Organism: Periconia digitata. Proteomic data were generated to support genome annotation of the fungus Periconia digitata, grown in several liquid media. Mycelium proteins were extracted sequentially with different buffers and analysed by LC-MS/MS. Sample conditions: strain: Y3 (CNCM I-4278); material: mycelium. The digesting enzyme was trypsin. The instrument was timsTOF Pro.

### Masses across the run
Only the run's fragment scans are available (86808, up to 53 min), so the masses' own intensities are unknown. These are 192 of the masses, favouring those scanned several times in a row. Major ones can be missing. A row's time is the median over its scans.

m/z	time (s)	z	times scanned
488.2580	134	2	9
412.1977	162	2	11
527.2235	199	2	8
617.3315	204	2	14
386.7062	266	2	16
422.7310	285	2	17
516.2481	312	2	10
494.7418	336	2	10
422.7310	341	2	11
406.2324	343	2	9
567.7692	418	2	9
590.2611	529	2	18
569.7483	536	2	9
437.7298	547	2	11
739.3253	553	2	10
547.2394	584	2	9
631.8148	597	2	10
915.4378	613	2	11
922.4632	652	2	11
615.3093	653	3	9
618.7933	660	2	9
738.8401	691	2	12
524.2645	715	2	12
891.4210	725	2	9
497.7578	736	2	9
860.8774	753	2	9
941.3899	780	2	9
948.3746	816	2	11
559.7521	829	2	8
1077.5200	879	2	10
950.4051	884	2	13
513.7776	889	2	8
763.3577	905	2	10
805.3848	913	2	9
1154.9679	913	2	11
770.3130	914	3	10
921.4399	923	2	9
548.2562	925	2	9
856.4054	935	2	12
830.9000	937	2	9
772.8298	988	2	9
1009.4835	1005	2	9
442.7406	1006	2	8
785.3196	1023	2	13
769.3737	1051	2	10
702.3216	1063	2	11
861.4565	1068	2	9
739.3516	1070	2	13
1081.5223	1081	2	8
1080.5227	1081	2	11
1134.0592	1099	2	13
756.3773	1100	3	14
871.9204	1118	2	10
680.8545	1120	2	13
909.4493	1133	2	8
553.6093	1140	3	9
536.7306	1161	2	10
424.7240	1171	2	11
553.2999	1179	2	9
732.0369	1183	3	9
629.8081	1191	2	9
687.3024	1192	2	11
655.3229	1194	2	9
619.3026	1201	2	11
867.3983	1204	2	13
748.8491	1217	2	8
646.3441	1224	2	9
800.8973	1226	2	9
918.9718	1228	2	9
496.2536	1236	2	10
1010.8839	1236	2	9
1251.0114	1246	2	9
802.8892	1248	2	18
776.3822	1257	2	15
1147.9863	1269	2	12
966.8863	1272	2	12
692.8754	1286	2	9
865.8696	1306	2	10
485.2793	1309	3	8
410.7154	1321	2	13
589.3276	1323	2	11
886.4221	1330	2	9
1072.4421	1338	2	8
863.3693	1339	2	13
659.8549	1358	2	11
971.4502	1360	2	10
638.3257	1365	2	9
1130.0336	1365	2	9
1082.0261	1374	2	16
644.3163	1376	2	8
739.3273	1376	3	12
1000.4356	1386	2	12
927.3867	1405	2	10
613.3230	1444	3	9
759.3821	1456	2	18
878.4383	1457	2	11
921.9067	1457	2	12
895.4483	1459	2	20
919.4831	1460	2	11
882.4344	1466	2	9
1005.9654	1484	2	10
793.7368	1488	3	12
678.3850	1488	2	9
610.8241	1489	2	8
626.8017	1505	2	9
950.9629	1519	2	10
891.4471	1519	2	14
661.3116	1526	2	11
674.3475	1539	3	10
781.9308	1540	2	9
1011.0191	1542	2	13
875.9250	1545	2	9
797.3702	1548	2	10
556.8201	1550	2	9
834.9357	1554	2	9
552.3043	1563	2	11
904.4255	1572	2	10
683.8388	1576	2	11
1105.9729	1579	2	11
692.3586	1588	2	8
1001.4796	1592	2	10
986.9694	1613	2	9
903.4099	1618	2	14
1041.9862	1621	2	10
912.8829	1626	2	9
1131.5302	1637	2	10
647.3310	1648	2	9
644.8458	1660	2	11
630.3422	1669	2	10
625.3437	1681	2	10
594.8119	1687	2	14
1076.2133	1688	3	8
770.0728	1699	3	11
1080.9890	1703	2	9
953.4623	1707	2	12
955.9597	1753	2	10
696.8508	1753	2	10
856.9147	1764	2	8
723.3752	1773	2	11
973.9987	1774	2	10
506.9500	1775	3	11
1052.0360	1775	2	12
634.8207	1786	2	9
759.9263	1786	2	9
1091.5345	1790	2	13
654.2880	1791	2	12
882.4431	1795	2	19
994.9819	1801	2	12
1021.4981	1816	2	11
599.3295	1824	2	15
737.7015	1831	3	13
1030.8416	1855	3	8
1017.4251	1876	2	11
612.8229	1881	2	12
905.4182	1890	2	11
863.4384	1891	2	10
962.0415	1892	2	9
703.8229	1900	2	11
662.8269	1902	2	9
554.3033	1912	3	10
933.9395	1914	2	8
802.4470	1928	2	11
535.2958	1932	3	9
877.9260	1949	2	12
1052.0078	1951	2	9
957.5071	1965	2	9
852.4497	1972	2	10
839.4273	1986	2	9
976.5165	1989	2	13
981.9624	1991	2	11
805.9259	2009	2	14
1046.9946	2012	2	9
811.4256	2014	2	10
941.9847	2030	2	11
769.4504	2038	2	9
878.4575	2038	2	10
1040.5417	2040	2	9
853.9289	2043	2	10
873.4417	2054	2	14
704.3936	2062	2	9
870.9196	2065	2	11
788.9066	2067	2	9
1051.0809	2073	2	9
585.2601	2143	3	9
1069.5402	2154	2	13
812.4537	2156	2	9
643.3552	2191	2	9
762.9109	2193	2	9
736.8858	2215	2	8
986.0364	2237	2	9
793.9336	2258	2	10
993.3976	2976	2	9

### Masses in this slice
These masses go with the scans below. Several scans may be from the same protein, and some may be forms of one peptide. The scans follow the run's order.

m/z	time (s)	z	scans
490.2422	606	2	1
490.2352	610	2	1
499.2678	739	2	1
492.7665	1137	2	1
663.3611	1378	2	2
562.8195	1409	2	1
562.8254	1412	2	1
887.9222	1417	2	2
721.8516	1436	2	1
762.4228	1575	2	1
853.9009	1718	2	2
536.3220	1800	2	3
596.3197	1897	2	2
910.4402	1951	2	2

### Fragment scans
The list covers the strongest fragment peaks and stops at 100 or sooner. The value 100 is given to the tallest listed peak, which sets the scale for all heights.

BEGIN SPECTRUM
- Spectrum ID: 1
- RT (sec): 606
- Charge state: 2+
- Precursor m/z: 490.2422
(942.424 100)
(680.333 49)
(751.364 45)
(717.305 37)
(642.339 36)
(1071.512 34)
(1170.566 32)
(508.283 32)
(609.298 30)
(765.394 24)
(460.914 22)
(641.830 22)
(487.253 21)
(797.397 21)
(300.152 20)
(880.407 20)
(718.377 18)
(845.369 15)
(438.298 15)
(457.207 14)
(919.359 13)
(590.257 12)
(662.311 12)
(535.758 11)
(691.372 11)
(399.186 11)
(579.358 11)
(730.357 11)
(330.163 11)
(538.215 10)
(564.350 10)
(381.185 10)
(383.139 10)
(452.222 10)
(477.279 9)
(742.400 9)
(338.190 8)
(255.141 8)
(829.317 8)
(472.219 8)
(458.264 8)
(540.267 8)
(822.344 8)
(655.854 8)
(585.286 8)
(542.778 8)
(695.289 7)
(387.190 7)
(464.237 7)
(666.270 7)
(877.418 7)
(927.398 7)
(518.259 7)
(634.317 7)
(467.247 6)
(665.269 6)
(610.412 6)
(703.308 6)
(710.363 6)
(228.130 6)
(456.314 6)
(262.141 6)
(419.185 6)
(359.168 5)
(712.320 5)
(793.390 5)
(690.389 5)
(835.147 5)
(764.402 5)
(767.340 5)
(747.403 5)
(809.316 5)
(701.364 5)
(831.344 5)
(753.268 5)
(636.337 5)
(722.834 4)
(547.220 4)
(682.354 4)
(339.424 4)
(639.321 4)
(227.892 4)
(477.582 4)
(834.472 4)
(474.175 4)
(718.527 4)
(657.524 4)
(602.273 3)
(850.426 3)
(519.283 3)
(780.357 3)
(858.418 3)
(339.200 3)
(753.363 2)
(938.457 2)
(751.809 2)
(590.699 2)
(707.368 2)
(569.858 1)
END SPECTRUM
Hits:
- VEAAAAEYR	0.90
Peaks accounted for: b(3) 300.15, y(5) 609.30, y(6)-H2O 662.31, y(6) 680.33, y(7) 751.36, y(8) 880.41

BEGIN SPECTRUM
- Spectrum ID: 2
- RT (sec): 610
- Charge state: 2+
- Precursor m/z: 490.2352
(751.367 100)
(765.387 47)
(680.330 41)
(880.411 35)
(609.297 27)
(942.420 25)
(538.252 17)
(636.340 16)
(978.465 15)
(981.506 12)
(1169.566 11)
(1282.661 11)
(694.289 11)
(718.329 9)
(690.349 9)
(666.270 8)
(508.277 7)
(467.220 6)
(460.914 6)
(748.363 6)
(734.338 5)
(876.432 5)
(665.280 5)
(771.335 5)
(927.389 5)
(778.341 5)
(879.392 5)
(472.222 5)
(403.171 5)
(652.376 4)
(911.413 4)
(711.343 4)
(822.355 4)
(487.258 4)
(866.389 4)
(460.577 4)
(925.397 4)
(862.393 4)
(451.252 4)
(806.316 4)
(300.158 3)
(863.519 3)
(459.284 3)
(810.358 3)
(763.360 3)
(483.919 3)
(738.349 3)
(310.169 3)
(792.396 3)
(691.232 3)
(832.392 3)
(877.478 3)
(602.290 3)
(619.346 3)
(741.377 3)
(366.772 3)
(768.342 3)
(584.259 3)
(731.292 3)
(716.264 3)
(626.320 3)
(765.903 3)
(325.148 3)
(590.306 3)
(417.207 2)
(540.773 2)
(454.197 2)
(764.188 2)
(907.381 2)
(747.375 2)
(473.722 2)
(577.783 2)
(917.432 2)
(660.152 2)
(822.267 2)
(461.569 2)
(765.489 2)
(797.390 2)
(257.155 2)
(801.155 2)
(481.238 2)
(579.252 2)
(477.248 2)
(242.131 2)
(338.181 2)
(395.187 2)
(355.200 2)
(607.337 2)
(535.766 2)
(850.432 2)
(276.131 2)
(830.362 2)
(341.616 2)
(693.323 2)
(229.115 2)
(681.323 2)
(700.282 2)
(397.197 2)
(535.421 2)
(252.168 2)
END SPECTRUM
Same precursor as scan 1 and at about the same time. The peaks in common include that scan's b(3), y(5), y(6), y(7) and y(8).
Hits:
- VEAAAAEYR	0.90
Peaks accounted for: b(2) 229.12, b(3) 300.16, y(2) 338.18, y(3) 467.22, prec-H2O(2+) 481.24, y(4) 538.25, y(5) 609.30, y(6) 680.33, y(7)-NH3 734.34, y(7) 751.37, y(8)-H2O 862.39, y(8) 880.41

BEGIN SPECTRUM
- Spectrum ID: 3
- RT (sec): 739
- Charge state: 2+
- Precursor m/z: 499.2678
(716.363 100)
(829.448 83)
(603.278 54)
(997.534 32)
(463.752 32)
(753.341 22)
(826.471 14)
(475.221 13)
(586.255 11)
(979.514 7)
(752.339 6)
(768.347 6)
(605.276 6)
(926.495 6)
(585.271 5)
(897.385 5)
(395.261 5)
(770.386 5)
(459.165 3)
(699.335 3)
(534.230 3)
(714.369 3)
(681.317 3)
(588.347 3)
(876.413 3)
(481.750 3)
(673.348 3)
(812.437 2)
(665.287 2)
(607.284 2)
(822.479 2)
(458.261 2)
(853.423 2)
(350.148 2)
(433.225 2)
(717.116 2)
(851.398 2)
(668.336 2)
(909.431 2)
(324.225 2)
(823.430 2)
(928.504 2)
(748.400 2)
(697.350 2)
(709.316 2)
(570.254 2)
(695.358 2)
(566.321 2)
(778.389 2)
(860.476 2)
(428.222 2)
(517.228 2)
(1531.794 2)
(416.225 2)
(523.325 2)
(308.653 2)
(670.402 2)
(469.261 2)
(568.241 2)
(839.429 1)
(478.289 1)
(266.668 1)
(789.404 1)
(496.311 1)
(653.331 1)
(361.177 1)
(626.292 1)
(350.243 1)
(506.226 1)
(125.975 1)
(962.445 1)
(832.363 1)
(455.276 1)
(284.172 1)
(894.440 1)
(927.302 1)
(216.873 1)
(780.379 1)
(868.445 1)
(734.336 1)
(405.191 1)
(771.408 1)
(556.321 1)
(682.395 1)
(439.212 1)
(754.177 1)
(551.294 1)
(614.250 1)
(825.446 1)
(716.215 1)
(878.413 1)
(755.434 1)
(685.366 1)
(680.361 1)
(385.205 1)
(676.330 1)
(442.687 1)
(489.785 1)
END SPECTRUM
Hits:
- APLLQNEGR	0.99
Peaks accounted for: internal PLL 324.23, y(3) 361.18, b(4) 395.26, y(8)(2+) 463.75, y(4) 475.22, b(5) 523.33, internal PLLQN 566.32, y(5)-H2O 585.27, y(5)-NH3 586.26, y(5) 603.28, y(6)-NH3 699.34, y(6) 716.36, b(7)-H2O 748.40, b(8) 823.43, y(7) 829.45, y(8) 926.50, prec 997.53

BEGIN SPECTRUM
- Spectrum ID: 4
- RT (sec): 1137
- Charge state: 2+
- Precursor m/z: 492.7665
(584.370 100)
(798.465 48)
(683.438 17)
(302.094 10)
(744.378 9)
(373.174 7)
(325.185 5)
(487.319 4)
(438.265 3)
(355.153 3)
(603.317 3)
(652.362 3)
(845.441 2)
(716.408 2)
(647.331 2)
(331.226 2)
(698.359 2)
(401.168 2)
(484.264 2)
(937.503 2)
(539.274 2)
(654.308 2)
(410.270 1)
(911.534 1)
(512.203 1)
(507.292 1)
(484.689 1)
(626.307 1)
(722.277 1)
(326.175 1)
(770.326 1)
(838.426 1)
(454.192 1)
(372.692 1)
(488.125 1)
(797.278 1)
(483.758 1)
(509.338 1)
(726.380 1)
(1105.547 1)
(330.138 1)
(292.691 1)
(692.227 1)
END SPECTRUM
Hits:
- GEDVPGVAIK	0.99
Peaks accounted for: y(6)(2+) 292.69, b(3) 302.09, internal PGVA 325.19, y(3) 331.23, b(4) 401.17, internal PGVAI 438.27, prec-H2O(2+) 483.76, prec-NH3(2+) 484.26, y(5) 487.32, y(6) 584.37, a(7) 626.31, b(7) 654.31, y(7) 683.44, y(8) 798.47, b(9) 838.43

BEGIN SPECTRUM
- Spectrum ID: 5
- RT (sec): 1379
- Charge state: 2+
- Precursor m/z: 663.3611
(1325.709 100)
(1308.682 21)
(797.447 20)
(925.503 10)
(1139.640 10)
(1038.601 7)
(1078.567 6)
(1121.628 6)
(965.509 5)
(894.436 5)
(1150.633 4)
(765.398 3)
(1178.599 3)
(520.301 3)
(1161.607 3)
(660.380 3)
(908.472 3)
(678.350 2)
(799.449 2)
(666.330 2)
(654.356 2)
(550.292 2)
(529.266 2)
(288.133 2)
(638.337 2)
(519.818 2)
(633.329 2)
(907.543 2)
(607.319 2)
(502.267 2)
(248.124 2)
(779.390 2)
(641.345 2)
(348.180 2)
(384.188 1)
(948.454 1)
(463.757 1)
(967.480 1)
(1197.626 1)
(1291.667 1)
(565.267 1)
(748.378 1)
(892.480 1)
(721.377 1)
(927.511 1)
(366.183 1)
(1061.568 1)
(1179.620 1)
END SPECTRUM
Hits: no confident match

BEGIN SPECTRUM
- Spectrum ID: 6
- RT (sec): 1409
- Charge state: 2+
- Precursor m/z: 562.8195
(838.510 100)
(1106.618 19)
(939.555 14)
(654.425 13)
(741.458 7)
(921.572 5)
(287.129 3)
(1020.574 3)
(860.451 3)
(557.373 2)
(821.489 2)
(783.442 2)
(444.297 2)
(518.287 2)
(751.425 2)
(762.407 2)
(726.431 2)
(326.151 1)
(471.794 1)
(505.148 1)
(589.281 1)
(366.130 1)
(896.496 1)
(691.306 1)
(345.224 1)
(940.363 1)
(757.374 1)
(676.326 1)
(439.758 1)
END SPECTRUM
Hits:
- NATPSPLVLGR	0.99
Peaks accounted for: b(3) 287.13, y(3) 345.22, y(5) 557.37, y(6) 654.43, y(7) 741.46, b(8)-H2O 762.41, y(8)-NH3 821.49, y(8) 838.51, y(9) 939.56

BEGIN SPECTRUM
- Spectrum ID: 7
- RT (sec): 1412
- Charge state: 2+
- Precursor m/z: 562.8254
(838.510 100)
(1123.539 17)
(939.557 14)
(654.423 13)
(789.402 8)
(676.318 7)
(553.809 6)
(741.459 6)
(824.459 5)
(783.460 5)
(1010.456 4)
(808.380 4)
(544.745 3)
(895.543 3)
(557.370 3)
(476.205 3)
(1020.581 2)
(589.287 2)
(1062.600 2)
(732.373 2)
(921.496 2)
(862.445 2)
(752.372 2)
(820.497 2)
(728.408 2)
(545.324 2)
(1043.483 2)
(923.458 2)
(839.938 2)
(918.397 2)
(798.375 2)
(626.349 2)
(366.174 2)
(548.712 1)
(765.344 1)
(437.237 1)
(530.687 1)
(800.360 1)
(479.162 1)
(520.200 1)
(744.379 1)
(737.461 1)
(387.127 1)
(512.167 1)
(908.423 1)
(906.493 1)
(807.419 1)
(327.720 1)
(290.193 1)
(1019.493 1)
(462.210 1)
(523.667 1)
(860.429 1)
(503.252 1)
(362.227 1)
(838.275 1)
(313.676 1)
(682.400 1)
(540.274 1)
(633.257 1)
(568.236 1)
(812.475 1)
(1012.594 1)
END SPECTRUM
The same precursor as scan 6 and at about the same time. The peaks in common include that scan's y(5), y(6), y(7), y(8) and y(9).
Hits:
- NATPSPLVLGR	0.99
Peaks accounted for: y(6)(2+) 327.72, y(7)-H2O(2+) 362.23, b(4)-H2O 366.17, prec-H2O(2+) 553.81, y(5) 557.37, y(6) 654.42, y(7) 741.46, y(8)-H2O 820.50, y(8) 838.51, y(9) 939.56
Likely also present: DGYISIDGER, charge 2, m/z 562.76; its peaks: y(4) 476.21, y(5) 589.29, y(6) 676.32, y(7) 789.40

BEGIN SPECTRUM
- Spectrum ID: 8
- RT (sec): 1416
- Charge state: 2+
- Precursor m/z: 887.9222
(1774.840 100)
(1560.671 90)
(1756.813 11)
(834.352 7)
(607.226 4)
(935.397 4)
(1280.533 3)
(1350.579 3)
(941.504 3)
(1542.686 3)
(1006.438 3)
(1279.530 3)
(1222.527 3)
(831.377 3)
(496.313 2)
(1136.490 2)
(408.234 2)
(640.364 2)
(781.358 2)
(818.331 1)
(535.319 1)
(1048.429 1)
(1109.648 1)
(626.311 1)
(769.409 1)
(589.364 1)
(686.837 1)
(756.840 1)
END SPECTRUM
Hits:
- LTPIAGSEATGGLSDDDR	0.99
Peaks accounted for: b(5) 496.31, b(6)-H2O 535.32, y(5) 607.23, b(7) 640.36, b(8) 769.41, y(17)(2+) 831.38, y(8) 834.35, y(9) 935.40, b(10) 941.50, y(10) 1006.44, y(12) 1222.53, y(13) 1279.53, y(13) 13C 1280.53, y(14) 1350.58, y(16)-H2O 1542.69, prec 1774.84

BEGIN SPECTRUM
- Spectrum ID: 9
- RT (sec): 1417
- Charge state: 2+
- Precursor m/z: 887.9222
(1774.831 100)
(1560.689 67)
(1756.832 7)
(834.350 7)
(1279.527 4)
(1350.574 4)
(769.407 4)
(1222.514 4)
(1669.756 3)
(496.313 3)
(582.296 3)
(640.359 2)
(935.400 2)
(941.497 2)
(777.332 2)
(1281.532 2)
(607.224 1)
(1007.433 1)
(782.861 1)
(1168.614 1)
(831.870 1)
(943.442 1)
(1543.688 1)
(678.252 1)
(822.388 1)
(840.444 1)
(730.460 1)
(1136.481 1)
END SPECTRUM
Same precursor as scan 8 and at about the same time. The peaks in common include that scan's b(8), b(10), y(5), y(8), y(9), y(12), y(13) and y(14).
Hits:
- LTPIAGSEATGGLSDDDR	0.99
Peaks accounted for: b(5) 496.31, y(5) 607.22, b(7) 640.36, b(8) 769.41, y(7) 777.33, y(17)-H2O(2+) 822.39, y(8) 834.35, b(9) 840.44, y(9) 935.40, b(10) 941.50, b(13) 1168.61, y(12) 1222.51, y(13) 1279.53, y(14) 1350.57, y(16)-NH3 1543.69, y(16) 1560.69, prec 1774.83

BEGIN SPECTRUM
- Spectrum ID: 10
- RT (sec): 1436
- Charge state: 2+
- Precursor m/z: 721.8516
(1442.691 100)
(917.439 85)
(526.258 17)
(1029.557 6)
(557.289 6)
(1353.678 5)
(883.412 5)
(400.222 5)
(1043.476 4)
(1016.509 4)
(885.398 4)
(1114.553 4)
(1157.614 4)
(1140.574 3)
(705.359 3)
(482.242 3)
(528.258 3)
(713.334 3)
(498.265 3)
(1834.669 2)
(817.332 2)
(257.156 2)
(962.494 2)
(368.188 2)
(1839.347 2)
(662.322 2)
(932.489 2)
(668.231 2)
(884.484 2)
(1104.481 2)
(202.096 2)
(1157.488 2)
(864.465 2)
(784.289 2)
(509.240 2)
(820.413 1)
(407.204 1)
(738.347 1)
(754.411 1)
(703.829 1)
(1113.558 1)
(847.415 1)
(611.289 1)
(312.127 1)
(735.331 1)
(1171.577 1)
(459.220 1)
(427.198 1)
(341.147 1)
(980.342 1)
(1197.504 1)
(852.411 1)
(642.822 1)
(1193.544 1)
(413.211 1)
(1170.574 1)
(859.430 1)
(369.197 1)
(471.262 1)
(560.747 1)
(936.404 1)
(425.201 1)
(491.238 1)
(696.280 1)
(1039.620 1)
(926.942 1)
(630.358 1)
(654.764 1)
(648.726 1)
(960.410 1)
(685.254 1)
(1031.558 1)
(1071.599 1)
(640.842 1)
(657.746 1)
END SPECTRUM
Hits:
- TGGGGPVPDFSAPAGR	0.99
Peaks accounted for: b(5)-H2O 312.13, y(4) 400.22, b(6) 427.20, y(9)(2+) 459.22, y(5) 471.26, a(7) 498.27, b(7) 526.26, y(11)(2+) 557.29, y(14)(2+) 642.82, y(15)-H2O(2+) 662.32, y(7) 705.36, prec-NH3(2+) 713.33, b(9) 738.35, b(10) 885.40, y(9) 917.44, y(10) 1016.51, b(12) 1043.48, y(11) 1113.56, y(12) 1170.57, y(12) 13C 1171.58, b(14)-H2O 1193.54, prec 1442.69

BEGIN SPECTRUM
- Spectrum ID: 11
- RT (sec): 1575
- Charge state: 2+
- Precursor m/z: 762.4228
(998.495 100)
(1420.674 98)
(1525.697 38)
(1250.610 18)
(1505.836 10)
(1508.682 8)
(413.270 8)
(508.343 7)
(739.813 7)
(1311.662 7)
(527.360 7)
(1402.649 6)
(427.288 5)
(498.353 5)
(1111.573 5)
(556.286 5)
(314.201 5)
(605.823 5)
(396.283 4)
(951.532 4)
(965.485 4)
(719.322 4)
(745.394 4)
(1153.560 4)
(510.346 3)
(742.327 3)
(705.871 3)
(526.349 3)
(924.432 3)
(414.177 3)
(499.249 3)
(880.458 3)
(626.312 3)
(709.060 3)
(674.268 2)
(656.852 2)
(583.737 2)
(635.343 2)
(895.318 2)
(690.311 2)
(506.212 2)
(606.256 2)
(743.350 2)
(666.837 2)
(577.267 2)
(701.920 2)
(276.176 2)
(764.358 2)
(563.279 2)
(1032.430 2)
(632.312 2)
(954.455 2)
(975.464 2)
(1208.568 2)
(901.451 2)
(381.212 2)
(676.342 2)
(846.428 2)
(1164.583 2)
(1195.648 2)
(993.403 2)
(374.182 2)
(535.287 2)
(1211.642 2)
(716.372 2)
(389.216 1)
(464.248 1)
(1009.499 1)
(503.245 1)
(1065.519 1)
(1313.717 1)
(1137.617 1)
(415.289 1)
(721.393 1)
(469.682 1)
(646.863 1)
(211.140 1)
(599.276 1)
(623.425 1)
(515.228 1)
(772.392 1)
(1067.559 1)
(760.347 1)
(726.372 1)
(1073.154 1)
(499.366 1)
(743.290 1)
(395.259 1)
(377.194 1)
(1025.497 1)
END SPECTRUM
Hits: unknown

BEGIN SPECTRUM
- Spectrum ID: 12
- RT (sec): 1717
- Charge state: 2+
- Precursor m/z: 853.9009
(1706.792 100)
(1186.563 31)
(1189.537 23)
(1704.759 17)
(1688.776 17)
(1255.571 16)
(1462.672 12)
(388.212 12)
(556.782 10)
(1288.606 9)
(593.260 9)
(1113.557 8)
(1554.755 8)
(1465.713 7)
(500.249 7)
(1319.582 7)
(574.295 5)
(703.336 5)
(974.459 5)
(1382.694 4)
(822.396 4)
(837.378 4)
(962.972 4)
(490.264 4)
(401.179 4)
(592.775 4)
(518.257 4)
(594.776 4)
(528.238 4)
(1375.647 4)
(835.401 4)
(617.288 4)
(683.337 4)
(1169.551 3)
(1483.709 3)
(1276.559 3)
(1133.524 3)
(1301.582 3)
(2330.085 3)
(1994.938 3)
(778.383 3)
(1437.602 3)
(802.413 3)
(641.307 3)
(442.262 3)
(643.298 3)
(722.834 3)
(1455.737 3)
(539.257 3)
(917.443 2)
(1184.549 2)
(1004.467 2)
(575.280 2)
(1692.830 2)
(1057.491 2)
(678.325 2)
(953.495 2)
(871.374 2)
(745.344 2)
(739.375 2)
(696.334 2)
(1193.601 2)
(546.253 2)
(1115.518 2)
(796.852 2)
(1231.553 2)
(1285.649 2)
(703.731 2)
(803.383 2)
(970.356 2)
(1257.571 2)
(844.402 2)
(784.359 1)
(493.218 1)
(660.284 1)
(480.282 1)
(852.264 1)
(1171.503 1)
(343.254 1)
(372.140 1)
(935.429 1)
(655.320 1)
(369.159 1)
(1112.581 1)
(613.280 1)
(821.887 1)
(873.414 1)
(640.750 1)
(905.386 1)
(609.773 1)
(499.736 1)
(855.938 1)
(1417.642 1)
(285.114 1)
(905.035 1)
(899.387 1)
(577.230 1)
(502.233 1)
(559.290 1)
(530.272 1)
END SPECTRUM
Hits:
- MLSSVGGTGDVEWPSGK	0.99
Peaks accounted for: y(4) 388.21, b(4)-H2O 401.18, a(5) 490.26, b(5)-H2O 500.25, b(5) 518.26, y(5) 574.30, b(6) 575.28, y(6) 703.34, y(15)-H2O(2+) 722.83, y(7) 802.41, b(10) 905.39, y(8) 917.44, y(9) 974.46, b(11) 1004.47, y(10)-H2O 1057.49, b(12)-H2O 1115.52, b(12) 1133.52, y(12) 1189.54, y(13) 1288.61, b(13)-H2O 1301.58, b(13) 1319.58, y(14) 1375.65, y(15) 1462.67, prec 1706.79

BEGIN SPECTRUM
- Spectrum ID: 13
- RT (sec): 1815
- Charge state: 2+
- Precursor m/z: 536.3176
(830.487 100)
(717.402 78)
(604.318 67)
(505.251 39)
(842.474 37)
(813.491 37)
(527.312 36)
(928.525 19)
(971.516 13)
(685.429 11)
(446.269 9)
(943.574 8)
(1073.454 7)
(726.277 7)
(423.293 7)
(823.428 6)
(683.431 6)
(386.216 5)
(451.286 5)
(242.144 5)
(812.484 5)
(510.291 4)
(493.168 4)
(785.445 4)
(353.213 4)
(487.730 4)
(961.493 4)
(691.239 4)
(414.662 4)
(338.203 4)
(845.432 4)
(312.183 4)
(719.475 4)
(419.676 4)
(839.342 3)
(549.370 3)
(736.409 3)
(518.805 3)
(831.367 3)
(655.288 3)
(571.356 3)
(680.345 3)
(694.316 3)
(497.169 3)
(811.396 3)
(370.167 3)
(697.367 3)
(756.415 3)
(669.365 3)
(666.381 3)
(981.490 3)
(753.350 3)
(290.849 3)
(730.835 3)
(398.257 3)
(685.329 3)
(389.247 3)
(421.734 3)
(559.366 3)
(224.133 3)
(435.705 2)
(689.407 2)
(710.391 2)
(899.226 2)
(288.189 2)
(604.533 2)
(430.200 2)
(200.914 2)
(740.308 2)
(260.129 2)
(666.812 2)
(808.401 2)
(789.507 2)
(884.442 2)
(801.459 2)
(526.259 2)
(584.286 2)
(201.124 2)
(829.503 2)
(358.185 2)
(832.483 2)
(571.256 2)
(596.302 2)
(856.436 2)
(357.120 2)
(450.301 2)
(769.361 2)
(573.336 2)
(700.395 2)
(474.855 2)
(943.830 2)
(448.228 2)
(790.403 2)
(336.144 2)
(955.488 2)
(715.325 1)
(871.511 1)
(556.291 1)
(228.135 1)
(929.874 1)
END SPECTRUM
Hits:
- QLIIVGIC(+57.02)R	0.99
Peaks accounted for: b(2) 242.14, b(3)-NH3 338.20, y(3) 448.23, b(4)-H2O 450.30, b(4)-NH3 451.29, y(4) 505.25, prec-H2O(2+) 527.31, b(5)-H2O 549.37, y(5) 604.32, y(6) 717.40, b(7)-H2O 719.48, y(7) 830.49, y(8) 943.57

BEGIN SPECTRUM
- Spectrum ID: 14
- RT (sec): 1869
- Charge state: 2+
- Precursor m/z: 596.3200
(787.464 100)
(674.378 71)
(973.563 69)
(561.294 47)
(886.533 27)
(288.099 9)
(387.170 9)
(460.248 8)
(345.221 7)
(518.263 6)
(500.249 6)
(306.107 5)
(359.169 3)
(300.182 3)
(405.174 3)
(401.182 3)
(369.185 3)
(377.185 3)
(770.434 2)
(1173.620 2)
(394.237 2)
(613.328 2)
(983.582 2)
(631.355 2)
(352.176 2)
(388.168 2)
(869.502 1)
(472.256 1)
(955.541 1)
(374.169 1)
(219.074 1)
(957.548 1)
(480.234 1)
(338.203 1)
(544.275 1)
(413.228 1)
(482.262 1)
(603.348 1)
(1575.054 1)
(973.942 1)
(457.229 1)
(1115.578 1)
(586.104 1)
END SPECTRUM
Hits:
- SMSVLITDGLR	0.99
Peaks accounted for: b(3)-H2O 288.10, b(3) 306.11, y(3) 345.22, a(4) 377.19, b(4)-H2O 387.17, y(7)(2+) 394.24, b(4) 405.17, y(4) 460.25, b(5)-H2O 500.25, b(5) 518.26, y(5)-NH3 544.28, y(5) 561.29, a(6) 603.35, b(6)-H2O 613.33, b(6) 631.36, y(6) 674.38, y(7)-NH3 770.43, y(7) 787.46, y(8)-NH3 869.50, y(8) 886.53, y(9)-H2O 955.54, y(9) 973.56

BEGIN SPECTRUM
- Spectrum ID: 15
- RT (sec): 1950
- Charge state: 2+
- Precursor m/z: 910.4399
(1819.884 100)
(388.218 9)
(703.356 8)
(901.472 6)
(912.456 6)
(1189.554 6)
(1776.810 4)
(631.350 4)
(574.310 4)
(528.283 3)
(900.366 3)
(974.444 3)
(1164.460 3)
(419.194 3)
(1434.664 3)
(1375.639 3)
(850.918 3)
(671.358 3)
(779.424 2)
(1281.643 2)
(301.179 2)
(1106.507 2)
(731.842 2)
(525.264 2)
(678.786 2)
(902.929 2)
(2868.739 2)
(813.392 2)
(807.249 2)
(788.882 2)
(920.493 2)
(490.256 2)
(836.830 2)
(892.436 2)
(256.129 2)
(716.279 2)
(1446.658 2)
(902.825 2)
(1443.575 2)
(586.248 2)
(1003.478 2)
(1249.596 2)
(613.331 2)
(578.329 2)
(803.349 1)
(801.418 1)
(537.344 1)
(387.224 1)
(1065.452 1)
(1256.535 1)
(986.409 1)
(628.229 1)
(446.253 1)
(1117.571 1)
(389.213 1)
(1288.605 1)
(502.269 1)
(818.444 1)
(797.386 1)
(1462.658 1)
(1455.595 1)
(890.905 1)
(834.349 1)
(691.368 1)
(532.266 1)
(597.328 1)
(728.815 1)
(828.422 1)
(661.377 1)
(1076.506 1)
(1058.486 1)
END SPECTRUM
Relative to scan 12, this peptide measures about 113.08 Da heavier. Shared peaks include that scan's y(4), y(9), y(12), y(13), y(14) and y(15). Shifted by that mass: scan 12's b(5) to 631.35 (b(6) here).
Hits:
- LMLSSVGGTGDVEWPSGK	0.90
Peaks accounted for: y(4) 388.22, b(6)-H2O 613.33, b(6) 631.35, y(15)(2+) 731.84, b(9)-H2O 828.42, y(9) 974.44, y(10)-NH3 1058.49, b(12) 1117.57, y(12) 1189.55, y(13) 1288.61, y(14) 1375.64, y(15) 1462.66, prec 1819.88

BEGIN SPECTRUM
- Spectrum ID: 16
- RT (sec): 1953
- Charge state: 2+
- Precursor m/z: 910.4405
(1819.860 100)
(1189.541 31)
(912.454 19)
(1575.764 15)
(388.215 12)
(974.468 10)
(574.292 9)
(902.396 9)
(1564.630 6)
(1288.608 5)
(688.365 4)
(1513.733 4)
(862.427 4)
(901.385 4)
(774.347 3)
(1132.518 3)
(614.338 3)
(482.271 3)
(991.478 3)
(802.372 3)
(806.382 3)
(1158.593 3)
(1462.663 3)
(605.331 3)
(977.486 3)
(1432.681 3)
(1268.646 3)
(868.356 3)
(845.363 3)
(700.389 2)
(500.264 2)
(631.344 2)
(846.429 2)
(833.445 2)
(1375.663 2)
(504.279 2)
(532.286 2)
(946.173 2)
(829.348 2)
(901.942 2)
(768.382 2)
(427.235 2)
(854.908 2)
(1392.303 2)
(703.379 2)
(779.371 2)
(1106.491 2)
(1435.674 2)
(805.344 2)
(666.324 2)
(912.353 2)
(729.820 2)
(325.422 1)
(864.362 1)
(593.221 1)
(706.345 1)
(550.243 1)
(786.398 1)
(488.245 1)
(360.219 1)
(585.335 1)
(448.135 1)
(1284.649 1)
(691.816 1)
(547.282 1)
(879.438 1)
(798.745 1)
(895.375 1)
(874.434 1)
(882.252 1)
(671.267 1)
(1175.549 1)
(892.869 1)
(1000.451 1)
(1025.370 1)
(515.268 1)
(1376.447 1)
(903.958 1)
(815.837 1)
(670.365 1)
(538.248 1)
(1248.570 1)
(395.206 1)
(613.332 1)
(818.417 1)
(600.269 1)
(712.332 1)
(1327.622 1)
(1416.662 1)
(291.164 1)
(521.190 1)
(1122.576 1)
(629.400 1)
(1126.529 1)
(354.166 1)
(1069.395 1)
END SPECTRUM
Same precursor as scan 15 and at about the same time. Shared peaks include scan 15's b(6), y(4), y(12), y(13), y(14) and y(15).
Hits:
- LMLSSVGGTGDVEWPSGK	0.99
Peaks accounted for: y(3) 291.16, y(4) 388.22, b(4)-H2O 427.24, a(5) 504.28, b(5) 532.29, y(10)(2+) 538.25, y(5) 574.29, b(6)-H2O 613.33, b(6) 631.34, b(7)-H2O 670.37, b(7) 688.37, y(16)-H2O(2+) 779.37, b(9) 846.43, prec-NH3(2+) 901.94, y(9) 974.47, b(11)-H2O 1000.45, y(11) 1132.52, y(12) 1189.54, y(13) 1288.61, y(14) 1375.66, b(14) 1432.68, y(15) 1462.66, y(16) 1575.76

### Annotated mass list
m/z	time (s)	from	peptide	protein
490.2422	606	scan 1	VEAAAAEYR	non-specific serine/threonine protein kinase (A0A9W4UBR4)
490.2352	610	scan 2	VEAAAAEYR	non-specific serine/threonine protein kinase (A0A9W4UBR4)
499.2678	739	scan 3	APLLQNEGR	Major facilitator superfamily (MFS) profile domain-containing protein (A0A9W4U4Z9)
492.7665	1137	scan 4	GEDVPGVAIK	Uncharacterized protein (A0A9W4XMR4)
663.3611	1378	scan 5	unlabelled	-
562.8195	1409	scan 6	NATPSPLVLGR	Major facilitator superfamily (MFS) profile domain-containing protein (A0A9W4U4Z9)
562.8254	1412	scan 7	NATPSPLVLGR	Major facilitator superfamily (MFS) profile domain-containing protein (A0A9W4U4Z9)
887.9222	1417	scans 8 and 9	LTPIAGSEATGGLSDDDR	non-specific serine/threonine protein kinase (A0A9W4UBR4)
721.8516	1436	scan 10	TGGGGPVPDFSAPAGR	non-specific serine/threonine protein kinase (A0A9W4UBR4)
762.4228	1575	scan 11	unlabelled	-
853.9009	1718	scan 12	MLSSVGGTGDVEWPSGK	Uncharacterized protein (A0A9W4XMR4)
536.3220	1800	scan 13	QLIIVGIC(+57.02)R	Major facilitator superfamily (MFS) profile domain-containing protein (A0A9W4U4Z9)
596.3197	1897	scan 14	SMSVLITDGLR	Major facilitator superfamily (MFS) profile domain-containing protein (A0A9W4U4Z9)
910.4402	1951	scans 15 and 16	LMLSSVGGTGDVEWPSGK	Uncharacterized protein (A0A9W4XMR4)

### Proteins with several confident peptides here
- Scans 1, 2, 8, 9 and 10: 3 peptides of non-specific serine/threonine protein kinase (PDIGIT_LOCUS6136, A0A9W4UBR4). These scans cover residues 784-801, 829-837 and 975-990 of its 1072 residues.
- Scans 3, 6, 7, 13 and 14: 4 peptides of Major facilitator superfamily (MFS) profile domain-containing protein (PDIGIT_LOCUS2994, A0A9W4U4Z9). These scans cover residues 16-24, 236-244, 274-284 and 477-487 of its 582 residues.
- Scans 4, 12, 15 and 16: 3 peptides of Uncharacterized protein (PDIGIT_LOCUS7229, A0A9W4XMR4). These scans cover residues 59-68 and 111-128 of its 227 residues.